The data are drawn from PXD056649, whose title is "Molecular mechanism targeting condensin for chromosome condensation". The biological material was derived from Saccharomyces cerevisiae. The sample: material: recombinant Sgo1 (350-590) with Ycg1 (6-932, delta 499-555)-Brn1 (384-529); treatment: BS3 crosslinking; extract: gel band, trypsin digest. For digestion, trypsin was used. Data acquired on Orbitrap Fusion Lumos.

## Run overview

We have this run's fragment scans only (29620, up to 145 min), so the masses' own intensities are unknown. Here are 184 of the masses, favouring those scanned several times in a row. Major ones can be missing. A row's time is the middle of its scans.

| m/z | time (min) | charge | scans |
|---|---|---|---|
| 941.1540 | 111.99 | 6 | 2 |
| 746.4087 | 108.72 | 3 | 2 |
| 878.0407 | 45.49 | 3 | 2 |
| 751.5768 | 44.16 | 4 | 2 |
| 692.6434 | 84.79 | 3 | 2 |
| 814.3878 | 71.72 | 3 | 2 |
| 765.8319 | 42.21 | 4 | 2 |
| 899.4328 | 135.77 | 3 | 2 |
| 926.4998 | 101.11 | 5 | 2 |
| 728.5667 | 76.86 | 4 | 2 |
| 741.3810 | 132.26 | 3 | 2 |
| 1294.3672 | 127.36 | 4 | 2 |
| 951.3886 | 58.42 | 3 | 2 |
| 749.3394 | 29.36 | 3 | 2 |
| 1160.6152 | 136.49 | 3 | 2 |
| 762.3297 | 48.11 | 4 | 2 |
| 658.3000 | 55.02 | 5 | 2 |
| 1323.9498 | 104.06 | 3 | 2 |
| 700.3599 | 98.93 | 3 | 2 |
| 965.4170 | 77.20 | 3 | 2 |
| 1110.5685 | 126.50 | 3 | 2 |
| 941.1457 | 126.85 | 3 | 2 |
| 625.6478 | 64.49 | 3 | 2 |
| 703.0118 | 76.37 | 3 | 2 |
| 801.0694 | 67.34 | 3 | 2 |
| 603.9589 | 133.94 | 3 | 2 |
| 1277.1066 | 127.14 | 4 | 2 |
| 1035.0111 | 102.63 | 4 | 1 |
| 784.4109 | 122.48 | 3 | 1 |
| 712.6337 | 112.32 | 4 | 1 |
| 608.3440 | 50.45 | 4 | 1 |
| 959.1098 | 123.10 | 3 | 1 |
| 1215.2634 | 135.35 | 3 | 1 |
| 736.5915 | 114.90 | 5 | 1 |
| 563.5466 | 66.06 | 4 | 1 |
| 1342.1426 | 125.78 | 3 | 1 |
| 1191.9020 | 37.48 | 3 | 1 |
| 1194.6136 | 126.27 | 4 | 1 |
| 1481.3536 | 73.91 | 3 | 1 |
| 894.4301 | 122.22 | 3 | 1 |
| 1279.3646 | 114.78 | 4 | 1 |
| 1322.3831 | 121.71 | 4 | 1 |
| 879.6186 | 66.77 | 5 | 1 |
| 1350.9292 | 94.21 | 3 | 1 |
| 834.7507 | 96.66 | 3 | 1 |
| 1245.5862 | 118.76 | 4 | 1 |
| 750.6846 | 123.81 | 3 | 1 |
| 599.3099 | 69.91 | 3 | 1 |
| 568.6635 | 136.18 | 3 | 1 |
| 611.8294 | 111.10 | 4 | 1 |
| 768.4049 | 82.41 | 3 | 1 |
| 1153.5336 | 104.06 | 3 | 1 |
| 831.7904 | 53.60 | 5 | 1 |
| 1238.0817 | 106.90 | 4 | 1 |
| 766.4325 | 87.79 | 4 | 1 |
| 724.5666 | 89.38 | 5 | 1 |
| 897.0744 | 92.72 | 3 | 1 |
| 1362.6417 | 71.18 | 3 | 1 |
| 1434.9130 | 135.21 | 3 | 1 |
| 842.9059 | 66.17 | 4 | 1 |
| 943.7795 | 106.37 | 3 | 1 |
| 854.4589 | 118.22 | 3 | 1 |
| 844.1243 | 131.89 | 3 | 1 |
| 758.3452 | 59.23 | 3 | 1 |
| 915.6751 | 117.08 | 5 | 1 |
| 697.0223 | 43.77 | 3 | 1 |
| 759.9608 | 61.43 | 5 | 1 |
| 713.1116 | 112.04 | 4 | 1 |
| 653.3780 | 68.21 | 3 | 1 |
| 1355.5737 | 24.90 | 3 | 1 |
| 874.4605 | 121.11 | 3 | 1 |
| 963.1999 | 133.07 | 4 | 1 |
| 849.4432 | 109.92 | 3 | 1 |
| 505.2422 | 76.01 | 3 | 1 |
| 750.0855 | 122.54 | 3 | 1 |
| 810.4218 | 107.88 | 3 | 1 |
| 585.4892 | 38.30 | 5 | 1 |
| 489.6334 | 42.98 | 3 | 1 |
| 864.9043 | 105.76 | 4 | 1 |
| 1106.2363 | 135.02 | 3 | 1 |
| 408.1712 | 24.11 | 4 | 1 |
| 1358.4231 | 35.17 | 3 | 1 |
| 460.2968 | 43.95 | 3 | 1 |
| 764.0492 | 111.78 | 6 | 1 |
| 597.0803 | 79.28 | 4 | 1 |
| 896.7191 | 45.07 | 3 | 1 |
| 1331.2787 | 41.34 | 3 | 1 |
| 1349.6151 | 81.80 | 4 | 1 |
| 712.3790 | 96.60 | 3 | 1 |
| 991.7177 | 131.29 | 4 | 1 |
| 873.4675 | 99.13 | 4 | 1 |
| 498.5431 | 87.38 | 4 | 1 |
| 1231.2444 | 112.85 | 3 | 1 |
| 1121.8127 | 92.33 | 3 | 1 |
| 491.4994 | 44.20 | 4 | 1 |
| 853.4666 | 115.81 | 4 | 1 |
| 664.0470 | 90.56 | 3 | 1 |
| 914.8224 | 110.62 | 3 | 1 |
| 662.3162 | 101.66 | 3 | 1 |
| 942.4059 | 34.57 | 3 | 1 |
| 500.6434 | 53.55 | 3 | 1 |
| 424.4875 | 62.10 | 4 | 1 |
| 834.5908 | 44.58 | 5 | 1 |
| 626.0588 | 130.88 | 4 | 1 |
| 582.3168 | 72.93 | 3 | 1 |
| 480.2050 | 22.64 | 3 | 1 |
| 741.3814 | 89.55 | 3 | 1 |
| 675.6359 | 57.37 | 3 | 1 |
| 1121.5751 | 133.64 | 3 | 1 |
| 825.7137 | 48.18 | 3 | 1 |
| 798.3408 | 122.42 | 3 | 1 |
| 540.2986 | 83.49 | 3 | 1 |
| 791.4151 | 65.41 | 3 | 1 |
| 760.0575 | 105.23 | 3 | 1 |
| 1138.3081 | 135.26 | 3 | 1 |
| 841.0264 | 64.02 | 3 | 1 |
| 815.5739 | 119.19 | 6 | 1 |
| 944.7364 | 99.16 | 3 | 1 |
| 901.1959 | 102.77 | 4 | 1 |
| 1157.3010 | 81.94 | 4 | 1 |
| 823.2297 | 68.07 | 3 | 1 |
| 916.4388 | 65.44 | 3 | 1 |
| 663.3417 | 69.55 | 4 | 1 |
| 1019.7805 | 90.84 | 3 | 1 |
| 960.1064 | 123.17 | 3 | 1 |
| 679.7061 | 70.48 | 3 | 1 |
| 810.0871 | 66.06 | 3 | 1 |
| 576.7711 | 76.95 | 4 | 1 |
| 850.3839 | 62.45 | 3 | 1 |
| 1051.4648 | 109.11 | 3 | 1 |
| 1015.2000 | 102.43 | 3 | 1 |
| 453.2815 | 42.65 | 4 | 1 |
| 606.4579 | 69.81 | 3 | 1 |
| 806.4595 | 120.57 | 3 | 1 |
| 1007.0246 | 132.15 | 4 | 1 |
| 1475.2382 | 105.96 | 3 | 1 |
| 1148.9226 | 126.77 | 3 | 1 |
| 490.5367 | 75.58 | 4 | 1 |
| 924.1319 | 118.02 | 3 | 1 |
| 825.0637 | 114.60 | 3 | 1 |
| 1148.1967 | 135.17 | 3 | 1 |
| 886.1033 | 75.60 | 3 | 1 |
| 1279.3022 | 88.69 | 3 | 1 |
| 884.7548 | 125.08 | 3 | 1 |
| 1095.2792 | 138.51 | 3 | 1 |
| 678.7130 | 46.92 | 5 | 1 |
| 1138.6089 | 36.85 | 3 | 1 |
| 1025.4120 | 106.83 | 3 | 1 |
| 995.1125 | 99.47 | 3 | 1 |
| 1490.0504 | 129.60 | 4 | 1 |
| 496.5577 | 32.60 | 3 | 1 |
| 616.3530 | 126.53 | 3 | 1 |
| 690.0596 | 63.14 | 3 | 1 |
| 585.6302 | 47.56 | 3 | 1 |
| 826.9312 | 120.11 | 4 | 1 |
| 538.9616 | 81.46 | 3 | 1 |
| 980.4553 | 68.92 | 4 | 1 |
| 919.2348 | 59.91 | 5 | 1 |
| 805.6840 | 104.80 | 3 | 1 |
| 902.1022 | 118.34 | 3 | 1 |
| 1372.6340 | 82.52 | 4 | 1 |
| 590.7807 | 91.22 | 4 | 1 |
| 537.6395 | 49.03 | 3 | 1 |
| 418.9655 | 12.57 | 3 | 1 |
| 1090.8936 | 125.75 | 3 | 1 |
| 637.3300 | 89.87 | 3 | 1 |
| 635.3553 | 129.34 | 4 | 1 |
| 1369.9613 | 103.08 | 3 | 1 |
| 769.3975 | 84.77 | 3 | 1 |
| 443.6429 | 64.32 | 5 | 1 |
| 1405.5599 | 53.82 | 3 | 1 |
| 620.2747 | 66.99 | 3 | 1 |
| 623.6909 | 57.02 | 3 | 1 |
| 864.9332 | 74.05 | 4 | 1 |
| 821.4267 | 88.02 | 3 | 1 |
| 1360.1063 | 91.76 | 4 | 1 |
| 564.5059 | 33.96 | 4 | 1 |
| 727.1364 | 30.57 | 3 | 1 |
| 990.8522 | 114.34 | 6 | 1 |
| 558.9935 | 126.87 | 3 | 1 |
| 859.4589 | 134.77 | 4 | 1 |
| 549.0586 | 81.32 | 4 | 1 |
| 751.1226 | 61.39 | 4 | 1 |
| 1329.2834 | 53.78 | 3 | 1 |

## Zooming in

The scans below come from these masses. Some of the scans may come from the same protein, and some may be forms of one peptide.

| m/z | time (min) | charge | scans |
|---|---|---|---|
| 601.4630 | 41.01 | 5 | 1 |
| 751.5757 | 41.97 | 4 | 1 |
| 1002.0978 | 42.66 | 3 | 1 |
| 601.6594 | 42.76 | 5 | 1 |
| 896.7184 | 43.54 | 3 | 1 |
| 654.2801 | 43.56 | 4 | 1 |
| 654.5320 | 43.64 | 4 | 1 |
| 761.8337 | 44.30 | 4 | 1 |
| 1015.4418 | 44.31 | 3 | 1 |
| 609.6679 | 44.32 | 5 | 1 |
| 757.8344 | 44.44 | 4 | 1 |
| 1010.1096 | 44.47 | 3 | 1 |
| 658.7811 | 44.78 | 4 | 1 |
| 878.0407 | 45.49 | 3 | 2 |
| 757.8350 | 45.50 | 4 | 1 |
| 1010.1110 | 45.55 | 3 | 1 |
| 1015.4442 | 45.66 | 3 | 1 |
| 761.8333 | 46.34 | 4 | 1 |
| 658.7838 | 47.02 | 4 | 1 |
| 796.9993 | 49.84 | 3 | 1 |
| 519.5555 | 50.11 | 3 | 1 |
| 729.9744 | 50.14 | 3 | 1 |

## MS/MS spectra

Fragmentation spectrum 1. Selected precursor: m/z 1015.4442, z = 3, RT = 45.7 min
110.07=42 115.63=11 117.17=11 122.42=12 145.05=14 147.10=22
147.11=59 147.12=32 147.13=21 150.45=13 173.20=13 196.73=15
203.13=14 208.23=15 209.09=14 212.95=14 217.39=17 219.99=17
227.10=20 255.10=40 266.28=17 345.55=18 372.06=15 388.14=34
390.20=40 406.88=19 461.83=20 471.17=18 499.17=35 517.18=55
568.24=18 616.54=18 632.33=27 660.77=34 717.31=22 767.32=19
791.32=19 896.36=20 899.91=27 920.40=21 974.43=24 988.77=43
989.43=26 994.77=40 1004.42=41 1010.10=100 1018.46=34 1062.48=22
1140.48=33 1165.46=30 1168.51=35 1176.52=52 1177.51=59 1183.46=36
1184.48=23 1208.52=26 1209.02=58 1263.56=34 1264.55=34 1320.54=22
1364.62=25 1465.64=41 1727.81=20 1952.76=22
Assignment: (+42.01)-TEDEIHEDTAHLM(+15.99)TTSNNNSNNKNEK
Est. probability: 0.40
Other candidates: something else [0.60]
Assignments: 390.20: y3+, 632.33: y5+, 1264.55: y22++, 388.14: b3+, 517.18: b4+, 767.32: b6+, 896.36: b7+, 1183.46: b10+, 1320.54: b11+, 660.77: b11++, 717.31: b12++, 255.10: b2-H2O+, 499.17: b4-H2O+, 1165.46: b10-H2O+, 110.07: imm(H)

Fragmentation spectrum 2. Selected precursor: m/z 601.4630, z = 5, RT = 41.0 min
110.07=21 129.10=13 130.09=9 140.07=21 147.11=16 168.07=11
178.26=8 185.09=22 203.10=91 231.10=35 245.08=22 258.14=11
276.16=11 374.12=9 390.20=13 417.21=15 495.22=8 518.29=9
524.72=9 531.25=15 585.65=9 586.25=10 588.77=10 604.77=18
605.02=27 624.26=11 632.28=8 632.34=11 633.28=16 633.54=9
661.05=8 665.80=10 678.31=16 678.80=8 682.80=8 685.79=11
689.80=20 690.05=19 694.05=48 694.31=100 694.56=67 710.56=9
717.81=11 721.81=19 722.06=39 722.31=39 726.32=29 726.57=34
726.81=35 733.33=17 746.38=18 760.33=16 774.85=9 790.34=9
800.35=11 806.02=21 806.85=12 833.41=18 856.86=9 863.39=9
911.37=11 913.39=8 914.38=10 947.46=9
Assignment: TEDEIHEDTAHLM(+15.99)TTSN(+0.98)NNSNNKNEK
Est. probability: 0.85
Other candidates: TEDEIHEDTAHLM(+15.99)TTSNN(+0.98)NSNNKNEK [0.10]
Positional isomers that this scan does not fully resolve.
Assignments (top candidate): 147.11: y1+, 276.16: y2+, 390.20: y3+, 518.29: y4+, 632.34: y5+, 746.38: y6+, 833.41: y7+, 417.21: y7++, 947.46: y8+, 531.25: y9++, 588.77: y10++, 632.28: y11++, 682.80: y12++, 733.33: y13++, 806.85: y14++, 863.39: y15++, 760.33: y20+++, 806.02: y21+++, 231.10: b2+, 914.38: b16++, 129.10: y1-H2O+, 130.09: y1-NH3+, 258.14: y2-H2O+, 774.85: y14-CH4SO++, 203.10: a2+, 374.12: internal-EDE, 495.22: internal-DEIH, 110.07: imm(H)

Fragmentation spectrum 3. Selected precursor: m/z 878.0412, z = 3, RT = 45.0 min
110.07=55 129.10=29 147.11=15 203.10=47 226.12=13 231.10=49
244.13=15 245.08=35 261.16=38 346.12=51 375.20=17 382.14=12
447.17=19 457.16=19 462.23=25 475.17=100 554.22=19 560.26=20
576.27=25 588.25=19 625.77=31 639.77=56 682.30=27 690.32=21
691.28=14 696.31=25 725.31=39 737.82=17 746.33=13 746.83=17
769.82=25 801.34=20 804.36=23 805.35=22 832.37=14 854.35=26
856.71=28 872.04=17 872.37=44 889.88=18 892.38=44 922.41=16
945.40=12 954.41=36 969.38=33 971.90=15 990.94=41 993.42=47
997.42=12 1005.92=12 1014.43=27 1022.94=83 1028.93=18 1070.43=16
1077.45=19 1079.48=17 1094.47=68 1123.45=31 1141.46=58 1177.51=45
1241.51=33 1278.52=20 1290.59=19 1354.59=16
Against scan 2, the neutral mass is about 371.18 Da lighter. Recurring here: scan 2's b2+ and y1+. Shifted by that mass: scan 2's y5+ to 261.16 (y2+ here), y6+ to 375.20 (y3+ here), y7+ to 462.23 (y4+ here), y8+ to 576.27 (y5+ here).
Assignment: TEDEIHEDTAHLM(+15.99)TTSN(+0.98)NNSNNK
Est. probability: 0.95
Other candidates: none found
Assignments: 147.11: y1+, 261.16: y2+, 375.20: y3+, 462.23: y4+, 576.27: y5+, 690.32: y6+, 805.35: y7+, 892.38: y8+, 993.42: y9+, 1094.47: y10+, 1241.51: y11+, 1354.59: y12+, 746.33: y13++, 832.37: y15++, 889.88: y16++, 954.41: y17++, 1022.94: y18++, 1079.48: y19++, 801.34: y21+++, 231.10: b2+, 346.12: b3+, 475.17: b4+, 588.25: b5+, 725.31: b6+, 854.35: b7+, 969.38: b8+, 1070.43: b9+, 1141.46: b10+, 1278.52: b11+, 639.77: b11++, 696.31: b12++, 769.82: b13++, 971.90: b17++, 1028.93: b18++, 129.10: y1-H2O+, 244.13: y2-NH3+, 1077.45: y10-NH3+, 1177.51: y11-CH4SO+, 1290.59: y12-CH4SO+, 922.41: y17-CH4SO++, 945.40: y17-H2O++, 990.94: y18-CH4SO++, 1014.43: y18-NH3++, 457.16: b4-H2O+, 1123.45: b10-H2O+, 203.10: a2+, 447.17: a4+, 560.26: a5+, 856.71: precursor-CH4SO+++, 872.04: precursor-H2O+++, 872.37: precursor-NH3+++, 245.08: internal-ED, 382.14: internal-HED, 110.07: imm(H), 746.83: y13++ iso1

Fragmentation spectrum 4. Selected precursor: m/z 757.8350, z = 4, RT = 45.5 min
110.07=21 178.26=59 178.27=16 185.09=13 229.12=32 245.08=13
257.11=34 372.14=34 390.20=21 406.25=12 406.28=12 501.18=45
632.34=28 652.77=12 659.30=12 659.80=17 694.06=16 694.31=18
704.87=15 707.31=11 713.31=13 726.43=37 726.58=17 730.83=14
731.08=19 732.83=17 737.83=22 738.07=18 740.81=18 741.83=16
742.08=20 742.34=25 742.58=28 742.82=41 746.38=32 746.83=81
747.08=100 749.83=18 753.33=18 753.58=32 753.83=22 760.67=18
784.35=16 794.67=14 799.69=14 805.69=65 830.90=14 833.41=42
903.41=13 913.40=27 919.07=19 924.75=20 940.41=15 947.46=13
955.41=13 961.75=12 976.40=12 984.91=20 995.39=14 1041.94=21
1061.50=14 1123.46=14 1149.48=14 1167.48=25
Compared with scan 2, the neutral mass is about 25.03 Da heavier. Shared peaks include scan 2's y3+, y5+, y6+ and y7+.
Assignment: (+26.02)-TEDEIHEDTAHLM(+15.99)TTSNNNSNNKNEK
Est. probability: 0.90
Other candidates: none found
Assignments: 390.20: y3+, 632.34: y5+, 746.38: y6+, 833.41: y7+, 1061.50: y9+, 732.83: y13++, 805.69: y21+++, 924.75: y24+++, 257.11: b2+, 372.14: b3+, 501.18: b4+, 995.39: b8+, 1167.48: b10+, 652.77: b11++, 1149.48: b10-H2O+, 229.12: a2+, 741.83: precursor-CH4SO++++, 753.33: precursor-H2O++++, 753.58: precursor-NH3++++, 110.07: imm(H), 742.08: precursor-CH4SO++++ iso1, 742.34: precursor-CH4SO++++ iso2, 753.83: precursor-NH3++++ iso1

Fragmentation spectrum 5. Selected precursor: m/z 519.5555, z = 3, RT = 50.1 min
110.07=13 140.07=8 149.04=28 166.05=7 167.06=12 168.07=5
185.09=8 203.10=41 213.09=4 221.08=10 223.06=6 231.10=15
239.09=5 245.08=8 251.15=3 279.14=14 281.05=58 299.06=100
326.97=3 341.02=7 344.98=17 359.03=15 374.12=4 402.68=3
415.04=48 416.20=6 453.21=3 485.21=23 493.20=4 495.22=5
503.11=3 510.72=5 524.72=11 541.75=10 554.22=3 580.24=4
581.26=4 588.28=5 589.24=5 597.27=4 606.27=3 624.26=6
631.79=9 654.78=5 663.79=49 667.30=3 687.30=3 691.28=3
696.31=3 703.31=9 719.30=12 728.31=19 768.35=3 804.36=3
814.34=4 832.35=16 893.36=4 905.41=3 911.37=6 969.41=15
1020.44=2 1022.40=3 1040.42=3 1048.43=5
Against scan 3, the neutral mass is about 1075.46 Da lighter. Shared peaks include scan 3's b2+ and b12++. Shifted by that mass, divided by the ion's charge: scan 3's y11+ to 166.05 (y1+ here), y12+ to 279.14 (y2+ here), y18++ to 485.21 (y8++ here), y19++ to 541.75 (y9++ here).
Assignment: TEDEIHEDTAHLM(+15.99)
Est. probability: 0.99
Other candidates: none found
Assignments: 166.05: y1+, 279.14: y2+, 416.20: y3+, 588.28: y5+, 703.31: y6+, 832.35: y7+, 969.41: y8+, 485.21: y8++, 541.75: y9++, 606.27: y10++, 663.79: y11++, 728.31: y12++, 231.10: b2+, 696.31: b12++, 768.35: y7-CH4SO+, 814.34: y7-H2O+, 905.41: y8-CH4SO+, 453.21: y8-CH4SO++, 597.27: y10-H2O++, 631.79: y11-CH4SO++, 654.78: y11-H2O++, 719.30: y12-H2O++, 213.09: b2-H2O+, 687.30: b12-H2O++, 203.10: a2+, 374.12: internal-EDE, 495.22: internal-DEIH, 110.07: imm(H)

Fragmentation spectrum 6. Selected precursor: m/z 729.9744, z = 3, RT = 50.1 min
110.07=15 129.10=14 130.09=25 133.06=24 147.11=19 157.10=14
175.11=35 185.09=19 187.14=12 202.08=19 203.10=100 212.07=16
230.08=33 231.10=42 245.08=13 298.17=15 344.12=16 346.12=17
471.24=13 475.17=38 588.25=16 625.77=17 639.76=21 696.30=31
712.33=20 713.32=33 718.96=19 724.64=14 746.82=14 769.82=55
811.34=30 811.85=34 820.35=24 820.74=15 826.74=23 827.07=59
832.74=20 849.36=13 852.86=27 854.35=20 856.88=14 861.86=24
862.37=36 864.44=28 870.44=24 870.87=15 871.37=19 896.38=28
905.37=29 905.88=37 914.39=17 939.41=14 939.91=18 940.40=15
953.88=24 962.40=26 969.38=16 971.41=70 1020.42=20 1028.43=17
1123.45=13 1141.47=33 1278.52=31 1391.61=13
Against scan 3, the neutral mass is about 444.20 Da lighter. Shared peaks include scan 3's b5+, b7+, b8+, b10+, b11+, b11++, b12++ and b13++.
Assignment: TEDEIHEDTAHLM(+15.99)TTSNNN
Est. probability: 0.99
Other candidates: none found
Assignments: 133.06: y1+, 231.10: b2+, 346.12: b3+, 475.17: b4+, 588.25: b5+, 854.35: b7+, 969.38: b8+, 1141.47: b10+, 1278.52: b11+, 639.76: b11++, 1391.61: b12+, 696.30: b12++, 769.82: b13++, 820.35: b14++, 870.87: b15++, 914.39: b16++, 971.41: b17++, 1028.43: b18++, 230.08: y2-NH3+, 344.12: y3-NH3+, 1123.45: b10-H2O+, 811.34: b14-H2O++, 861.86: b15-H2O++, 905.37: b16-H2O++, 962.40: b17-H2O++, 203.10: a2+, 202.08: internal-SN, 245.08: internal-ED, 110.07: imm(H), 811.85: b14-H2O++ iso1, 862.37: b15-H2O++ iso1, 871.37: b15++ iso1, 905.88: b16-H2O++ iso1

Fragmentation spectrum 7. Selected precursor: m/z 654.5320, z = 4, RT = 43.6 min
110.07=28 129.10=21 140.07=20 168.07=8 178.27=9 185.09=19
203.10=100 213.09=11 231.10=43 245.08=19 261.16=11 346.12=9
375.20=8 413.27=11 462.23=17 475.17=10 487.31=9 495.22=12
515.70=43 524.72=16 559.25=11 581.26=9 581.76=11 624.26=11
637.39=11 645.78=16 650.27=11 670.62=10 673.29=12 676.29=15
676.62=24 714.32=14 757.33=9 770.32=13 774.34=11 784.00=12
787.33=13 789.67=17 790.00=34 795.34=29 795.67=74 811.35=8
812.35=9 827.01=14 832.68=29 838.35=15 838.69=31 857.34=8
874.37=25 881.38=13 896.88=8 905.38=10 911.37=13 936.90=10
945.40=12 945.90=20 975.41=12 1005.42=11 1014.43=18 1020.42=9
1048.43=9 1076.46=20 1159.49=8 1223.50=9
Compared with scan 3, the neutral mass is about 17.00 Da lighter. The peaks in common include that scan's b2+, b3+, b4+, y2+, y3+ and y4+. Moved by the same mass, divided by the ion's charge: scan 3's b18++ to 1020.42, y16++ to 881.38, y17++ to 945.90, y18++ to 1014.43, y21+++ to 795.67.
Assignment: TEDEIHEDTAHLMTTSNNNSNNK
Est. probability: 0.90
Other candidates: none found
Assignments: 261.16: y2+, 375.20: y3+, 462.23: y4+, 881.38: y16++, 945.90: y17++, 1014.43: y18++, 676.62: y18+++, 714.32: y19+++, 757.33: y20+++, 795.67: y21+++, 838.69: y22+++, 231.10: b2+, 346.12: b3+, 475.17: b4+, 812.35: b14++, 1020.42: b18++, 129.10: y1-H2O+, 559.25: y5-NH3+, 673.29: y6-NH3+, 787.33: y7-NH3+, 874.37: y8-NH3+, 975.41: y9-NH3+, 1076.46: y10-NH3+, 936.90: y17-H2O++, 1005.42: y18-H2O++, 213.09: b2-H2O+, 203.10: a2+, 650.27: precursor-NH3++++, 110.07: imm(H)

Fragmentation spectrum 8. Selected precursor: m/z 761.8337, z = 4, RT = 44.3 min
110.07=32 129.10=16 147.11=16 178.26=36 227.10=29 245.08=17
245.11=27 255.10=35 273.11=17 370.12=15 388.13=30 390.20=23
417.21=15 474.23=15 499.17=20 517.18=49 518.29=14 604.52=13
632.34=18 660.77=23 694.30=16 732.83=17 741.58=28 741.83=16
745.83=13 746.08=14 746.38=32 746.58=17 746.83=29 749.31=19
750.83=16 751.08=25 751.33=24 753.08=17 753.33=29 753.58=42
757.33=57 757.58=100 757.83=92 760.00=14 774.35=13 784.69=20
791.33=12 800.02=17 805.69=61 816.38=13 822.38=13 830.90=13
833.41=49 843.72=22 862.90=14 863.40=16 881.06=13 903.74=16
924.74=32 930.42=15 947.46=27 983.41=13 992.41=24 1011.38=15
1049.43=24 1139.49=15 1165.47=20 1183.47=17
Relative to scan 4, this peptide measures about 15.99 Da heavier. Recurring here: that scan's y3+, y5+, y6+, y7+, y13++, y21+++ and y24+++. Shifted by that mass: that scan's b2+ to 273.11, b3+ to 388.13, b4+ to 517.18, b8+ to 1011.38, b10+ to 1183.47.
Assignment: (+42.01)-TEDEIHEDTAHLM(+15.99)TTSNNNSNNKNEK
Est. probability: 0.90
Other candidates: none found
Assignments: 147.11: y1+, 390.20: y3+, 518.29: y4+, 632.34: y5+, 746.38: y6+, 833.41: y7+, 417.21: y7++, 947.46: y8+, 474.23: y8++, 732.83: y13++, 862.90: y15++, 1139.49: y20++, 760.00: y20+++, 805.69: y21+++, 924.74: y24+++, 273.11: b2+, 388.13: b3+, 517.18: b4+, 1011.38: b8+, 1183.47: b10+, 660.77: b11++, 992.41: b17++, 1049.43: b18++, 129.10: y1-H2O+, 816.38: y7-NH3+, 930.42: y8-NH3+, 830.90: y15-CH4SO++, 255.10: b2-H2O+, 370.12: b3-H2O+, 499.17: b4-H2O+, 749.31: b6-H2O+, 1165.47: b10-H2O+, 983.41: b17-H2O++, 245.11: a2+, 745.83: precursor-CH4SO++++, 757.33: precursor-H2O++++, 757.58: precursor-NH3++++, 245.08: internal-ED, 110.07: imm(H), 746.08: precursor-CH4SO++++ iso1, 757.83: precursor-NH3++++ iso1, 863.40: y15++ iso1

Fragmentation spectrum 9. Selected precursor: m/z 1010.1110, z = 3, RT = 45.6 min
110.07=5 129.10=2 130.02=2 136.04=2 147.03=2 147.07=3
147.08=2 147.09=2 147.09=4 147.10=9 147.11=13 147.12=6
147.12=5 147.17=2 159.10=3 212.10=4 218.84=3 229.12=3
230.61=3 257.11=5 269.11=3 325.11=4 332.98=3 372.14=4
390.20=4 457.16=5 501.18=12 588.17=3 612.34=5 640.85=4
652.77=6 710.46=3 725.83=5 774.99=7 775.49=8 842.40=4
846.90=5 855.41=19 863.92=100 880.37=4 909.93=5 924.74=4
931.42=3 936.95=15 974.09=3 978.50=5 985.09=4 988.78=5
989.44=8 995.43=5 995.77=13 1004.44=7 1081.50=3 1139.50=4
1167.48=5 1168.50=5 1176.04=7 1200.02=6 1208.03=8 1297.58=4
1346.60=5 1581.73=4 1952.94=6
Assignment: (+26.02)-TEDEIHEDTAHLM(+15.99)TTSNNNSNNKNEK
Est. probability: 0.35
Other candidates: something else [0.65]
Assignments: 390.20: y3+, 931.42: y16++, 1139.50: y20++, 1208.03: y21++, 924.74: y24+++, 257.11: b2+, 372.14: b3+, 501.18: b4+, 880.37: b7+, 1167.48: b10+, 652.77: b11++, 129.10: y1-H2O+, 1346.60: y12-NH3+, 1176.04: y21-CH4SO++, 229.12: a2+, 988.78: precursor-CH4SO+++, 1004.44: precursor-NH3+++, 110.07: imm(H), 1168.50: b10+ iso1

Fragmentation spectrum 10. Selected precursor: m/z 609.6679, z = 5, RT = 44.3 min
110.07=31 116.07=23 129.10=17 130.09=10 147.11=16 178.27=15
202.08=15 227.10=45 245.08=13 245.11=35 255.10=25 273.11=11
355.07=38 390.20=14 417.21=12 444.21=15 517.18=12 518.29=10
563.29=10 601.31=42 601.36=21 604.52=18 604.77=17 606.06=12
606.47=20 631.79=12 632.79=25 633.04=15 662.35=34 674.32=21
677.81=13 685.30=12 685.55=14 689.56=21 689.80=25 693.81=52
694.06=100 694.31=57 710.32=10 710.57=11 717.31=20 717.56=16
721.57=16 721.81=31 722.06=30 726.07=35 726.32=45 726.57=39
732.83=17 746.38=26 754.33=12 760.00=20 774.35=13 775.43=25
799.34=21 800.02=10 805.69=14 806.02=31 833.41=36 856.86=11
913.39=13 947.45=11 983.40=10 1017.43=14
The same neutral mass as scan 8, at another charge and at about the same time. Recurring here: that scan's y4+, y6+, y7+, y7++, y8+, y13++, y20+++ and y21+++.
Assignment: (+42.01)-TEDEIHEDTAHLM(+15.99)TTSNNNSNNKNEK
Est. probability: 0.90
Other candidates: none found
Assignments: 147.11: y1+, 390.20: y3+, 518.29: y4+, 746.38: y6+, 833.41: y7+, 417.21: y7++, 947.45: y8+, 631.79: y11++, 732.83: y13++, 760.00: y20+++, 805.69: y21+++, 273.11: b2+, 517.18: b4+, 717.31: b12++, 129.10: y1-H2O+, 130.09: y1-NH3+, 255.10: b2-H2O+, 983.40: b17-H2O++, 116.07: a1+, 245.11: a2+, 606.06: precursor-H2O^5, 110.07: imm(H), 806.02: y21+++ iso1

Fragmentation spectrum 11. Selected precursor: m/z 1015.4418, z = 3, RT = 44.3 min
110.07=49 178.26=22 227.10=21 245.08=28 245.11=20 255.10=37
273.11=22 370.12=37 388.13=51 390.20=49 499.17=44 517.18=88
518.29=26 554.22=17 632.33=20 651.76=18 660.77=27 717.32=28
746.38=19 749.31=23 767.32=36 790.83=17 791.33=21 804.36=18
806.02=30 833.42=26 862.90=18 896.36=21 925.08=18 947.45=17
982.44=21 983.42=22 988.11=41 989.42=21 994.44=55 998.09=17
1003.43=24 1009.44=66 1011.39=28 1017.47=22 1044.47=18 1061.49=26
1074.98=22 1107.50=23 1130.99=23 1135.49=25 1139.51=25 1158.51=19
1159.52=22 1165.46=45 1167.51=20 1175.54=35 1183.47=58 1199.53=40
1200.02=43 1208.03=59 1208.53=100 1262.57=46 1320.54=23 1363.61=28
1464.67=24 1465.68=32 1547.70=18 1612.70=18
The same neutral mass as scan 10, at another charge and at about the same time. Shared peaks include that scan's b2+, b4+, b12++, y3+, y4+, y6+, y7+ and y8+.
Assignment: (+42.01)-TEDEIHEDTAHLM(+15.99)TTSNNNSNNKNEK
Est. probability: 0.90
Other candidates: none found
Assignments: 390.20: y3+, 518.29: y4+, 632.33: y5+, 746.38: y6+, 833.42: y7+, 947.45: y8+, 1061.49: y9+, 1175.54: y10+, 1262.57: y11+, 1363.61: y12+, 1464.67: y13+, 862.90: y15++, 1017.47: y18++, 1074.98: y19++, 1139.51: y20++, 1208.03: y21++, 273.11: b2+, 388.13: b3+, 517.18: b4+, 767.32: b6+, 896.36: b7+, 1011.39: b8+, 1183.47: b10+, 1320.54: b11+, 660.77: b11++, 717.32: b12++, 790.83: b13++, 1044.47: y9-NH3+, 1158.51: y10-NH3+, 1547.70: y14-CH4SO+, 1107.50: y20-CH4SO++, 1130.99: y20-NH3++, 1199.53: y21-NH3++, 255.10: b2-H2O+, 370.12: b3-H2O+, 499.17: b4-H2O+, 749.31: b6-H2O+, 1165.46: b10-H2O+, 651.76: b11-H2O++, 245.11: a2+, 1009.44: precursor-H2O+++, 245.08: internal-ED, 110.07: imm(H), 791.33: b13++ iso1, 1159.52: y10-NH3+ iso1, 1208.53: y21++ iso1, 1465.68: y13+ iso1

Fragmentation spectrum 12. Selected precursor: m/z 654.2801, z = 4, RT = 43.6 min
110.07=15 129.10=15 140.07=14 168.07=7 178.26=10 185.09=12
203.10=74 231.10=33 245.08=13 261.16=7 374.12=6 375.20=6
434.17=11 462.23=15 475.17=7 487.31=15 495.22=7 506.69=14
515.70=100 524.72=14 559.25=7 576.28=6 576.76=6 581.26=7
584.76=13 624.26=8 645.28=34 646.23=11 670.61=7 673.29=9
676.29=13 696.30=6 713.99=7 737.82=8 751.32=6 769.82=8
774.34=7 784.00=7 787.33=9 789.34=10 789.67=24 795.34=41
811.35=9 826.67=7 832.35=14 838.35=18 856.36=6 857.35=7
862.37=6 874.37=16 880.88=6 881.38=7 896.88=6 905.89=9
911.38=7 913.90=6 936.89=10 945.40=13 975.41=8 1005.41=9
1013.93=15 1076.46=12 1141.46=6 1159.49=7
Assignment: unknown

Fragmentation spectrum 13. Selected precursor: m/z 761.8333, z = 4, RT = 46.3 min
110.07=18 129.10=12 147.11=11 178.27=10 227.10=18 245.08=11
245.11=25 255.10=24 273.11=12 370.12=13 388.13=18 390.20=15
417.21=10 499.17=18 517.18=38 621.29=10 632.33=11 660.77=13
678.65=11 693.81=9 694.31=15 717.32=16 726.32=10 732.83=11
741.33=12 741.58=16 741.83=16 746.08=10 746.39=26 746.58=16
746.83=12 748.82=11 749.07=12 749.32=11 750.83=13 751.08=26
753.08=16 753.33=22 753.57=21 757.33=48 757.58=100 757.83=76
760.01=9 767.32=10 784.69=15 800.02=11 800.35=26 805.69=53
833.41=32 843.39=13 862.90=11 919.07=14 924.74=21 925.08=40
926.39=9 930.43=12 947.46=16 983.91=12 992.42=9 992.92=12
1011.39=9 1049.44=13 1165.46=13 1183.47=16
Same neutral mass as scan 11, at another charge, but 2 min later. Shared peaks include scan 11's b11++, b12++, y3+, y5+, y6+, y7+, y8+ and y15++.
Assignment: (+42.01)-TEDEIHEDTAHLM(+15.99)TTSNNNSNNKNEK
Est. probability: 0.85
Other candidates: something else [0.15]
Assignments: 147.11: y1+, 390.20: y3+, 632.33: y5+, 746.39: y6+, 833.41: y7+, 417.21: y7++, 947.46: y8+, 732.83: y13++, 862.90: y15++, 621.29: y16+++, 678.65: y18+++, 760.01: y20+++, 805.69: y21+++, 843.39: y22+++, 924.74: y24+++, 693.81: y24++++, 273.11: b2+, 388.13: b3+, 517.18: b4+, 767.32: b6+, 1011.39: b8+, 1183.47: b10+, 660.77: b11++, 717.32: b12++, 992.42: b17++, 1049.44: b18++, 129.10: y1-H2O+, 930.43: y8-NH3+, 255.10: b2-H2O+, 370.12: b3-H2O+, 499.17: b4-H2O+, 749.32: b6-H2O+, 1165.46: b10-H2O+, 926.39: b16-H2O++, 245.11: a2+, 757.33: precursor-H2O++++, 757.58: precursor-NH3++++, 245.08: internal-ED, 110.07: imm(H), 757.83: precursor-NH3++++ iso1, 925.08: y24+++ iso1, 992.92: b17++ iso1

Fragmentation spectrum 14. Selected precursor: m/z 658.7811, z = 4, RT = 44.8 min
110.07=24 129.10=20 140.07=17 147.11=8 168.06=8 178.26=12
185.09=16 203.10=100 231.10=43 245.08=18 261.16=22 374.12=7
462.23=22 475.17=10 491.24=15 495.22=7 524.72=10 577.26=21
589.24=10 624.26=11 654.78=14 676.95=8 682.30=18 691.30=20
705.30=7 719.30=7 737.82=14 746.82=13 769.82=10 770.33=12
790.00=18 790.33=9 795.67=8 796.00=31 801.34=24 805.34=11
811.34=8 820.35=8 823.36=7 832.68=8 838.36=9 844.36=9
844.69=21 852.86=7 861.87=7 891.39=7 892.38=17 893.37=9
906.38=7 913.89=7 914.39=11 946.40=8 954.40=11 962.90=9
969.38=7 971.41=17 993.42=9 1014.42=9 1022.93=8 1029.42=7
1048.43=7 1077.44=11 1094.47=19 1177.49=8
Same neutral mass as scan 3, in a different charge state and at about the same time. A modification may sit on another residue here, which would move the fragments between the two sites. Shared peaks include that scan's y4+, y7+, y8+, y9+, y10+, y17++, y18++ and y21+++.
Assignment: TEDEIHEDTAHLM(+15.99)TTSNNN(+0.98)SNNK
Est. probability: 0.80
Other candidates: TEDEIHEDTAHLM(+15.99)TTSNNNSN(+0.98)NK [0.10]
Positional isomers that this scan does not fully resolve.
Assignments (top candidate): 147.11: y1+, 261.16: y2+, 462.23: y4+, 577.26: y5+, 691.30: y6+, 805.34: y7+, 892.38: y8+, 993.42: y9+, 1094.47: y10+, 954.40: y17++, 1022.93: y18++, 682.30: y18+++, 801.34: y21+++, 844.36: y22+++, 231.10: b2+, 475.17: b4+, 969.38: b8+, 769.82: b13++, 820.35: b14++, 914.39: b16++, 971.41: b17++, 129.10: y1-H2O+, 1077.44: y10-NH3+, 737.82: y13-NH3++, 823.36: y15-H2O++, 1014.42: y18-NH3++, 811.34: b14-H2O++, 861.87: b15-H2O++, 962.90: b17-NH3++, 203.10: a2+, 245.08: internal-ED, 374.12: internal-EDE, 495.22: internal-DEIH, 110.07: imm(H), 770.33: b13++ iso1, 844.69: y22+++ iso1

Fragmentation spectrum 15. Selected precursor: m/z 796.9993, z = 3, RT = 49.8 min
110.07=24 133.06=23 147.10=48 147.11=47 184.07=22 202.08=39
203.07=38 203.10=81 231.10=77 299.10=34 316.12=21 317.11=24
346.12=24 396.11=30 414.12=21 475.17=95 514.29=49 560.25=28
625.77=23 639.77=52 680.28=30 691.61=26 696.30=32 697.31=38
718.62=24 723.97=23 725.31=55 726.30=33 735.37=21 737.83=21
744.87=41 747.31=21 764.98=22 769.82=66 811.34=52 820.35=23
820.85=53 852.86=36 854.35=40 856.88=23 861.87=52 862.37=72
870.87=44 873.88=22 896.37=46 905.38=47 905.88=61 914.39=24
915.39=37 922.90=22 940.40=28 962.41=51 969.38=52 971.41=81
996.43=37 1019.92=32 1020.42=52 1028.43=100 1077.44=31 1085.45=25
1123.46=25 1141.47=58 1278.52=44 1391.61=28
Compared with scan 6, the neutral mass is about 201.07 Da heavier. Recurring here: that scan's b12++, b13++, b14++, b15++, b16++, b17++, b18++ and y1+.
Assignment: TEDEIHEDTAHLM(+15.99)TTSNNNSN
Est. probability: 0.99
Other candidates: none found
Assignments: 133.06: y1+, 231.10: b2+, 346.12: b3+, 475.17: b4+, 725.31: b6+, 854.35: b7+, 969.38: b8+, 1141.47: b10+, 1278.52: b11+, 639.77: b11++, 1391.61: b12+, 696.30: b12++, 769.82: b13++, 820.35: b14++, 870.87: b15++, 914.39: b16++, 971.41: b17++, 1028.43: b18++, 1085.45: b19++, 202.08: y2-H2O+, 203.07: y2-NH3+, 316.12: y3-H2O+, 317.11: y3-NH3+, 1123.46: b10-H2O+, 811.34: b14-H2O++, 861.87: b15-H2O++, 905.38: b16-H2O++, 962.41: b17-H2O++, 1019.92: b18-NH3++, 203.10: a2+, 110.07: imm(H), 862.37: b15-H2O++ iso1, 905.88: b16-H2O++ iso1, 1020.42: b18-NH3++ iso1

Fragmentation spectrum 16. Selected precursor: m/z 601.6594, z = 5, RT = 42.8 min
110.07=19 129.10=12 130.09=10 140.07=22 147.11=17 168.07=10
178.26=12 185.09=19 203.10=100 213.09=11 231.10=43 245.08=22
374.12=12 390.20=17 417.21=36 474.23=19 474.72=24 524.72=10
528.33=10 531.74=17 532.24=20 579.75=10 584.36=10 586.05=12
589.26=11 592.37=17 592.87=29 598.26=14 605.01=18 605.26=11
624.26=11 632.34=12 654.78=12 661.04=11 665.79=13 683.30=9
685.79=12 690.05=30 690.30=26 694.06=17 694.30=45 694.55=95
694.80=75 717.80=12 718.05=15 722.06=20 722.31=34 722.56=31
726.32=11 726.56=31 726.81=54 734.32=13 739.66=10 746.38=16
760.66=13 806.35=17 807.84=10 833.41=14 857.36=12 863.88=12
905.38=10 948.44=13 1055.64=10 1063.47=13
Compared with scan 2, the neutral mass is about 0.98 Da heavier. Recurring here: that scan's b2+, y1+, y3+, y5+, y6+, y7+ and y7++. Moved by the same mass, divided by the ion's charge: that scan's y8+ to 948.44, y10++ to 589.26, y12++ to 683.30, y15++ to 863.88, y20+++ to 760.66.
Assignment: TEDEIHEDTAHLM(+15.99)TTSNN(+0.98)N(+0.98)SNNKNEK
Est. probability: 0.90
Other candidates: TEDEIHEDTAHLM(+15.99)TTSN(+0.98)NN(+0.98)SNNKNEK [0.05]
Positional isomers that this scan does not fully resolve.
Assignments (top candidate): 147.11: y1+, 390.20: y3+, 632.34: y5+, 746.38: y6+, 833.41: y7+, 417.21: y7++, 948.44: y8+, 474.72: y8++, 1063.47: y9+, 532.24: y9++, 589.26: y10++, 683.30: y12++, 863.88: y15++, 760.66: y20+++, 806.35: y21+++, 231.10: b2+, 129.10: y1-H2O+, 130.09: y1-NH3+, 624.26: y11-NH3++, 213.09: b2-H2O+, 905.38: b16-H2O++, 203.10: a2+, 598.26: precursor-NH3^5, 374.12: internal-EDE, 110.07: imm(H)

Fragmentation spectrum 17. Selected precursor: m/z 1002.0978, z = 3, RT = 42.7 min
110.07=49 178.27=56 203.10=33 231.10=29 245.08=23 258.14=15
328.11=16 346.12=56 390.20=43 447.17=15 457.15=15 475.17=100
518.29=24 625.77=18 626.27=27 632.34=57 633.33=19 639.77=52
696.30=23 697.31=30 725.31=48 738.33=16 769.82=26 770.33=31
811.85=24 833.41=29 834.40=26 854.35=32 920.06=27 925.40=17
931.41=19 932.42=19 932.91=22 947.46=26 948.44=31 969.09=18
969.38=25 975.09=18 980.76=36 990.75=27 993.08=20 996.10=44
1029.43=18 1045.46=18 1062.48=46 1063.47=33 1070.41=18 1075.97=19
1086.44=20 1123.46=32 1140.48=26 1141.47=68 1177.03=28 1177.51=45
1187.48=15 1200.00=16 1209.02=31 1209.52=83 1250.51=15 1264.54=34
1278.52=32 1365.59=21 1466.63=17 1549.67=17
Assignment: TEDEIHEDTAHLM(+15.99)TTSN(+0.98)NN(+0.98)SNNKNEK
Est. probability: 0.30
Other candidates: TEDEIHEDTAHLM(+15.99)TTSN(+0.98)N(+0.98)NSNNKNEK [0.30]; TEDEIHEDTAHLM(+15.99)TTSN(+0.98)NNSN(+0.98)NKNEK [0.20]; TEDEIHEDTAHLM(+15.99)TTSNN(+0.98)N(+0.98)SNNKNEK [0.05]
Positional isomers that this scan does not fully resolve.
Assignments (top candidate): 390.20: y3+, 518.29: y4+, 632.34: y5+, 833.41: y7+, 948.44: y8+, 1062.48: y9+, 1177.51: y10+, 1264.54: y11+, 1365.59: y12+, 1466.63: y13+, 932.42: y16++, 1075.97: y19++, 1140.48: y20++, 1209.02: y21++, 925.40: y24+++, 231.10: b2+, 346.12: b3+, 475.17: b4+, 725.31: b6+, 854.35: b7+, 969.38: b8+, 1070.41: b9+, 1141.47: b10+, 1278.52: b11+, 639.77: b11++, 696.30: b12++, 769.82: b13++, 1086.44: b19++, 258.14: y2-H2O+, 931.41: y8-NH3+, 1045.46: y9-NH3+, 1549.67: y14-CH4SO+, 1200.00: y21-H2O++, 328.11: b3-H2O+, 457.15: b4-H2O+, 1123.46: b10-H2O+, 203.10: a2+, 447.17: a4+, 697.31: a6+, 980.76: precursor-CH4SO+++, 996.10: precursor-H2O+++, 245.08: internal-ED, 110.07: imm(H), 770.33: b13++ iso1, 1209.52: y21++ iso1

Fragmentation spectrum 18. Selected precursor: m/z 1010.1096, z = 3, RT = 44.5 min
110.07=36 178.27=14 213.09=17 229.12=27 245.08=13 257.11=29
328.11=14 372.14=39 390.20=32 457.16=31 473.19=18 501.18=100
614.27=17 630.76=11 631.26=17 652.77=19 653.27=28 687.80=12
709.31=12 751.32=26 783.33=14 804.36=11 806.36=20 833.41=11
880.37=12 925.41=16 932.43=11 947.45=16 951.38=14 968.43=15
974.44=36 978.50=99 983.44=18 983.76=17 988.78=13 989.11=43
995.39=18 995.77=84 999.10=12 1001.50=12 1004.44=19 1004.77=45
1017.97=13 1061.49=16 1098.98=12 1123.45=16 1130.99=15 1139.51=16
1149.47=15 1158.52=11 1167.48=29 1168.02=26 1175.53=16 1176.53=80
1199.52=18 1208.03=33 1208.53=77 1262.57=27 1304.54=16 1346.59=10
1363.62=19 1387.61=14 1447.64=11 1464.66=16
Same neutral mass as scan 4, in a different charge state. Shared peaks include that scan's b3+, b4+, b8+, b10+, b11++, y3+, y7+ and y9+.
Assignment: (+26.02)-TEDEIHEDTAHLM(+15.99)TTSNNNSNNKNEK
Est. probability: 0.90
Other candidates: none found
Assignments: 390.20: y3+, 833.41: y7+, 947.45: y8+, 1061.49: y9+, 1175.53: y10+, 1262.57: y11+, 1363.62: y12+, 1464.66: y13+, 806.36: y14++, 1139.51: y20++, 1208.03: y21++, 257.11: b2+, 372.14: b3+, 501.18: b4+, 614.27: b5+, 751.32: b6+, 880.37: b7+, 995.39: b8+, 1167.48: b10+, 1304.54: b11+, 652.77: b11++, 709.31: b12++, 1158.52: y10-NH3+, 1346.59: y12-NH3+, 1447.64: y13-NH3+, 1130.99: y20-NH3++, 1199.52: y21-NH3++, 1149.47: b10-H2O+, 229.12: a2+, 473.19: a4+, 988.78: precursor-CH4SO+++, 1004.44: precursor-NH3+++, 245.08: internal-ED, 110.07: imm(H), 653.27: b11++ iso1, 989.11: precursor-CH4SO+++ iso1, 1004.77: precursor-NH3+++ iso1, 1208.53: y21++ iso1

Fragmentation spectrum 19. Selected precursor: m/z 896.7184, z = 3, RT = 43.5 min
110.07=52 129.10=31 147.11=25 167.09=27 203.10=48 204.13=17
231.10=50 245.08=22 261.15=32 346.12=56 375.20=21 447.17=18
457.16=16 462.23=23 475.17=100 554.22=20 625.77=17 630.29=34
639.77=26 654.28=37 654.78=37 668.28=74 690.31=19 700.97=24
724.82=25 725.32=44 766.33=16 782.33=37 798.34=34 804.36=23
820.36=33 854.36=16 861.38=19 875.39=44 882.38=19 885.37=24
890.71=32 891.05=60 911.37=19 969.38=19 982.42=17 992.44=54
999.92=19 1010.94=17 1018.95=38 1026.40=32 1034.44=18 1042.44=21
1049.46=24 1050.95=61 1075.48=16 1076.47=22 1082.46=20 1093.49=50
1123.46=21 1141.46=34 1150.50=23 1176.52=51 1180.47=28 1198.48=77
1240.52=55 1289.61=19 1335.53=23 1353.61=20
Assignment: TEDEIH(+57.02)EDTAHLM(+15.99)TTSNNNSNNK
Est. probability: 0.30
Other candidates: TEDEIHEDTAH(+57.02)LM(+15.99)TTSNNNSNNK [0.20]; TEDEIHE(+57.02)DTAHLM(+15.99)TTSNNNSNNK [0.15]; TEDEIHED(+57.02)TAHLM(+15.99)TTSNNNSNNK [0.10]; something else [0.25]
Positional isomers that this scan does not fully resolve.
Assignments (top candidate): 261.15: y2+, 375.20: y3+, 462.23: y4+, 690.31: y6+, 804.36: y7+, 992.44: y9+, 1093.49: y10+, 1240.52: y11+, 1353.61: y12+, 1050.95: y18++, 231.10: b2+, 346.12: b3+, 475.17: b4+, 782.33: b6+, 911.37: b7+, 1026.40: b8+, 1198.48: b10+, 1335.53: b11+, 668.28: b11++, 724.82: b12++, 798.34: b13++, 999.92: b17++, 129.10: y1-H2O+, 1075.48: y10-H2O+, 1076.47: y10-NH3+, 1176.52: y11-CH4SO+, 1289.61: y12-CH4SO+, 1018.95: y18-CH4SO++, 1042.44: y18-NH3++, 457.16: b4-H2O+, 1180.47: b10-H2O+, 203.10: a2+, 447.17: a4+, 875.39: precursor-CH4SO+++, 890.71: precursor-H2O+++, 891.05: precursor-NH3+++, 245.08: internal-ED, 110.07: imm(H)

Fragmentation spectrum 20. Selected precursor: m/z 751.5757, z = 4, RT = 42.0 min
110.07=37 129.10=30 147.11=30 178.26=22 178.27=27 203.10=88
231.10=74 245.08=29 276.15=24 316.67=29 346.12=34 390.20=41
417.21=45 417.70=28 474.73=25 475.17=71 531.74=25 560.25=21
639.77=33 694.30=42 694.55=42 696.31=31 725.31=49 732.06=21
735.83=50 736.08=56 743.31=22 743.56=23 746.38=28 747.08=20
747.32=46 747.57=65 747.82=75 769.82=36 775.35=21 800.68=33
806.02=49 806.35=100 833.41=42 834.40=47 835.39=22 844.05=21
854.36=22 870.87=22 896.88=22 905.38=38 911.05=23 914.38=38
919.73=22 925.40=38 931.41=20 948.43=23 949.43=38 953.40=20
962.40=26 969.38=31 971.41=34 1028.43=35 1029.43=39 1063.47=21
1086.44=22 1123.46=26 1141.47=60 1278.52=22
The same neutral mass as scan 2, in a different charge state. A modification may sit on another residue here, which would move the fragments between the two sites. Shared peaks include scan 2's b16++, y1+, y2+, y3+, y6+, y7+, y7++ and y21+++.
Assignment: TEDEIHEDTAHLM(+15.99)TTSNNN(+0.98)SNNKNEK
Est. probability: 0.85
Other candidates: TEDEIHEDTAHLM(+15.99)TTSNNNSN(+0.98)NKNEK [0.05]
Positional isomers that this scan does not fully resolve.
Assignments (top candidate): 147.11: y1+, 276.15: y2+, 390.20: y3+, 316.67: y5++, 746.38: y6+, 833.41: y7+, 417.21: y7++, 948.43: y8+, 474.73: y8++, 531.74: y9++, 806.02: y21+++, 231.10: b2+, 346.12: b3+, 475.17: b4+, 725.31: b6+, 854.36: b7+, 969.38: b8+, 1141.47: b10+, 1278.52: b11+, 639.77: b11++, 696.31: b12++, 769.82: b13++, 870.87: b15++, 914.38: b16++, 971.41: b17++, 1028.43: b18++, 129.10: y1-H2O+, 931.41: y8-NH3+, 1123.46: b10-H2O+, 905.38: b16-H2O++, 962.40: b17-H2O++, 203.10: a2+, 747.08: precursor-H2O++++, 747.32: precursor-NH3++++, 245.08: internal-ED, 110.07: imm(H), 747.57: precursor-NH3++++ iso1, 747.82: precursor-NH3++++ iso2, 806.35: y21+++ iso1

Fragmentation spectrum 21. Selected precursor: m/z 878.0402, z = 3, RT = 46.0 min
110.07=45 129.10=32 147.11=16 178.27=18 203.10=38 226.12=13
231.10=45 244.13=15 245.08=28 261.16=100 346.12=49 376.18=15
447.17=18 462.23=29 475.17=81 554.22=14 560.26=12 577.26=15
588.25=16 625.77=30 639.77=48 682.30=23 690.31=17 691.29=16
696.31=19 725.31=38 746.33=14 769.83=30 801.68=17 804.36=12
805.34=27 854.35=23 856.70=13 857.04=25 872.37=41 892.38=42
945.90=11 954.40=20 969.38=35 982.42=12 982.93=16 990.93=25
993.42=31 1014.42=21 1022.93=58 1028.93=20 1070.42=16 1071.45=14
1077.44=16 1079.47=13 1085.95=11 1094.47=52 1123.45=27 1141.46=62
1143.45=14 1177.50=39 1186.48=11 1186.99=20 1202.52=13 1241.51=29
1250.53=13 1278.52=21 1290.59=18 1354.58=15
Assignment: TEDEIHEDTAHLM(+15.99)TTSN(+0.98)NNSNNK
Est. probability: 0.45
Other candidates: TEDEIHEDTAHLM(+15.99)TTSNNN(+0.98)SNNK [0.30]; TEDEIHEDTAHLM(+15.99)TTSNNNSN(+0.98)NK [0.15]; TEDEIHEDTAHLM(+15.99)TTSNN(+0.98)NSNNK [0.05]
Positional isomers that this scan does not fully resolve.
Assignments (top candidate): 147.11: y1+, 261.16: y2+, 462.23: y4+, 690.31: y6+, 805.34: y7+, 892.38: y8+, 993.42: y9+, 1094.47: y10+, 1241.51: y11+, 1354.58: y12+, 746.33: y13++, 954.40: y17++, 1022.93: y18++, 1079.47: y19++, 231.10: b2+, 346.12: b3+, 475.17: b4+, 588.25: b5+, 725.31: b6+, 854.35: b7+, 969.38: b8+, 1070.42: b9+, 1141.46: b10+, 1278.52: b11+, 639.77: b11++, 696.31: b12++, 769.83: b13++, 1028.93: b18++, 1085.95: b19++, 1186.48: b21++, 129.10: y1-H2O+, 244.13: y2-NH3+, 1077.44: y10-NH3+, 1177.50: y11-CH4SO+, 1290.59: y12-CH4SO+, 945.90: y17-NH3++, 990.93: y18-CH4SO++, 1014.42: y18-NH3++, 1123.45: b10-H2O+, 203.10: a2+, 447.17: a4+, 560.26: a5+, 1250.53: a11+, 856.70: precursor-CH4SO+++, 872.37: precursor-NH3+++, 245.08: internal-ED, 110.07: imm(H), 857.04: precursor-CH4SO+++ iso1, 1186.99: b21++ iso1

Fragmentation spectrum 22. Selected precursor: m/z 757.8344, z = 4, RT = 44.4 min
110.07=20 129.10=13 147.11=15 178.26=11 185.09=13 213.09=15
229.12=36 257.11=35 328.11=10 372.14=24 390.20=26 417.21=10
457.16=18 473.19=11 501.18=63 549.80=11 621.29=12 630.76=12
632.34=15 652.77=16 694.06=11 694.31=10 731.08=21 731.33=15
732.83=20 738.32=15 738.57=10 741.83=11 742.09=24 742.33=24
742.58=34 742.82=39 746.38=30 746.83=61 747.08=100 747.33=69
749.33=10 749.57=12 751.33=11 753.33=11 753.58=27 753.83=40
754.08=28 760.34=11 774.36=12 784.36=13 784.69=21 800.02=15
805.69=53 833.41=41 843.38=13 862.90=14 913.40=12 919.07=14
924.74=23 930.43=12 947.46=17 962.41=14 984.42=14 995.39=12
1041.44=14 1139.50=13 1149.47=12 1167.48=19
Same neutral mass as scan 18, at another charge and at about the same time. Recurring here: scan 18's b6+, b8+, b10+, b11++, y3+, y7+, y8+ and y20++.
Assignment: (+26.02)-TEDEIHEDTAHLM(+15.99)TTSNNNSNNKNEK
Est. probability: 0.85
Other candidates: something else [0.15]
Assignments: 147.11: y1+, 390.20: y3+, 632.34: y5+, 746.38: y6+, 833.41: y7+, 417.21: y7++, 947.46: y8+, 732.83: y13++, 862.90: y15++, 621.29: y16+++, 1139.50: y20++, 805.69: y21+++, 843.38: y22+++, 924.74: y24+++, 257.11: b2+, 372.14: b3+, 501.18: b4+, 751.33: b6+, 995.39: b8+, 1167.48: b10+, 652.77: b11++, 984.42: b17++, 1041.44: b18++, 129.10: y1-H2O+, 930.43: y8-NH3+, 1149.47: b10-H2O+, 229.12: a2+, 473.19: a4+, 741.83: precursor-CH4SO++++, 753.33: precursor-H2O++++, 753.58: precursor-NH3++++, 110.07: imm(H), 742.09: precursor-CH4SO++++ iso1, 753.83: precursor-NH3++++ iso1, 754.08: precursor-NH3++++ iso2

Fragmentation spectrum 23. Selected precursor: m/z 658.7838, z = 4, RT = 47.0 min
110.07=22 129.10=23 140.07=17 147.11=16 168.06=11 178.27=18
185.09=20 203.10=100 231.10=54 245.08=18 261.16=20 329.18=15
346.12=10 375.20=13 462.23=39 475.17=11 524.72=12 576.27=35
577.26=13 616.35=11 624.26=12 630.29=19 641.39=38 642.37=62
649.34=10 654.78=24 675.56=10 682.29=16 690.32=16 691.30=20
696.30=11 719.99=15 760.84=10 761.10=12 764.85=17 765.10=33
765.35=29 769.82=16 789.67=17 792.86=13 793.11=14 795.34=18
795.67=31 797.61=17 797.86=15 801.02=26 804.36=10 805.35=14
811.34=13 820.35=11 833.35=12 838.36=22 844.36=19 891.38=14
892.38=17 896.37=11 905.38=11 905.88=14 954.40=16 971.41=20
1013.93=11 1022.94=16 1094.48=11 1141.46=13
Assignment: TEDEIHEDTAHLM(+15.99)TTSNNN(+0.98)SNNK
Est. probability: 0.45
Other candidates: TEDEIHEDTAHLM(+15.99)TTSNN(+0.98)NSNNK [0.35]; TEDEIHEDTAHLM(+15.99)TTSN(+0.98)NNSNNK [0.15]
Positional isomers that this scan does not fully resolve.
Assignments (top candidate): 147.11: y1+, 261.16: y2+, 375.20: y3+, 462.23: y4+, 577.26: y5+, 691.30: y6+, 805.35: y7+, 892.38: y8+, 1094.48: y10+, 954.40: y17++, 1022.94: y18++, 682.29: y18+++, 719.99: y19+++, 844.36: y22+++, 231.10: b2+, 346.12: b3+, 475.17: b4+, 1141.46: b10+, 696.30: b12++, 769.82: b13++, 820.35: b14++, 971.41: b17++, 129.10: y1-H2O+, 1013.93: y18-H2O++, 811.34: b14-H2O++, 905.38: b16-H2O++, 203.10: a2+, 245.08: internal-ED, 110.07: imm(H), 905.88: b16-H2O++ iso1

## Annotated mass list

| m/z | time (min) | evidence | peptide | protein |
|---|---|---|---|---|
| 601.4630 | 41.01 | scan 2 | TEDEIHEDTAHLM(+15.99)TTSN(+0.98)NNSNNKNEK (site uncertain) | SGO1 |
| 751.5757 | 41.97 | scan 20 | TEDEIHEDTAHLM(+15.99)TTSNNN(+0.98)SNNKNEK (site uncertain) | SGO1 |
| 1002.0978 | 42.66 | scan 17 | TEDEIHEDTAHLM(+15.99)TTSN(+0.98)NN(+0.98)SNNKNEK (site uncertain) | SGO1 |
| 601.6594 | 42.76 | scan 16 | TEDEIHEDTAHLM(+15.99)TTSNN(+0.98)N(+0.98)SNNKNEK (site uncertain) | SGO1 |
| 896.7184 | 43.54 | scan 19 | TEDEIH(+57.02)EDTAHLM(+15.99)TTSNNNSNNK (only a guess) | SGO1, if the peptide is right |
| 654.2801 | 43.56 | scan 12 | not assigned | - |
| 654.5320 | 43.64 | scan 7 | TEDEIHEDTAHLMTTSNNNSNNK | SGO1 |
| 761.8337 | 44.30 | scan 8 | (+42.01)-TEDEIHEDTAHLM(+15.99)TTSNNNSNNKNEK | SGO1 |
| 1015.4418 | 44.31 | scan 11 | (+42.01)-TEDEIHEDTAHLM(+15.99)TTSNNNSNNKNEK | SGO1 |
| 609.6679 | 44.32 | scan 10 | (+42.01)-TEDEIHEDTAHLM(+15.99)TTSNNNSNNKNEK | SGO1 |
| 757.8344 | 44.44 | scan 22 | (+26.02)-TEDEIHEDTAHLM(+15.99)TTSNNNSNNKNEK | SGO1 |
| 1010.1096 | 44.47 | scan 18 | (+26.02)-TEDEIHEDTAHLM(+15.99)TTSNNNSNNKNEK | SGO1 |
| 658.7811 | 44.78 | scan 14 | TEDEIHEDTAHLM(+15.99)TTSNNN(+0.98)SNNK (site uncertain) | SGO1 |
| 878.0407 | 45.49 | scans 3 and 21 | TEDEIHEDTAHLM(+15.99)TTSN(+0.98)NNSNNK | SGO1 |
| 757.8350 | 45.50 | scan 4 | (+26.02)-TEDEIHEDTAHLM(+15.99)TTSNNNSNNKNEK | SGO1 |
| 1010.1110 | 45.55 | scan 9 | (+26.02)-TEDEIHEDTAHLM(+15.99)TTSNNNSNNKNEK (only a guess) | SGO1, if the peptide is right |
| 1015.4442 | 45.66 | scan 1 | (+42.01)-TEDEIHEDTAHLM(+15.99)TTSNNNSNNKNEK (only a guess) | SGO1, if the peptide is right |
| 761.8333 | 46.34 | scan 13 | (+42.01)-TEDEIHEDTAHLM(+15.99)TTSNNNSNNKNEK | SGO1 |
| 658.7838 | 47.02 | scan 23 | TEDEIHEDTAHLM(+15.99)TTSNNN(+0.98)SNNK (site uncertain) | SGO1 |
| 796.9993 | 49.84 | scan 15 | TEDEIHEDTAHLM(+15.99)TTSNNNSN | SGO1 |
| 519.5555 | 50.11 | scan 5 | TEDEIHEDTAHLM(+15.99) | SGO1 |
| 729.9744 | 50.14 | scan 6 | TEDEIHEDTAHLM(+15.99)TTSNNN | SGO1 |

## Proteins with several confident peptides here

- Scans 2, 3, 4, 5, 6, 7, 8, 10, 11, 13, 14, 15, 16, 17, 18, 20, 21, 22 and 23: 5 peptides of Shugoshin (SGO1, Q08490). These scans cover residues 450-475 of its 590 residues. Scans 1, 9 and 19 may belong here too.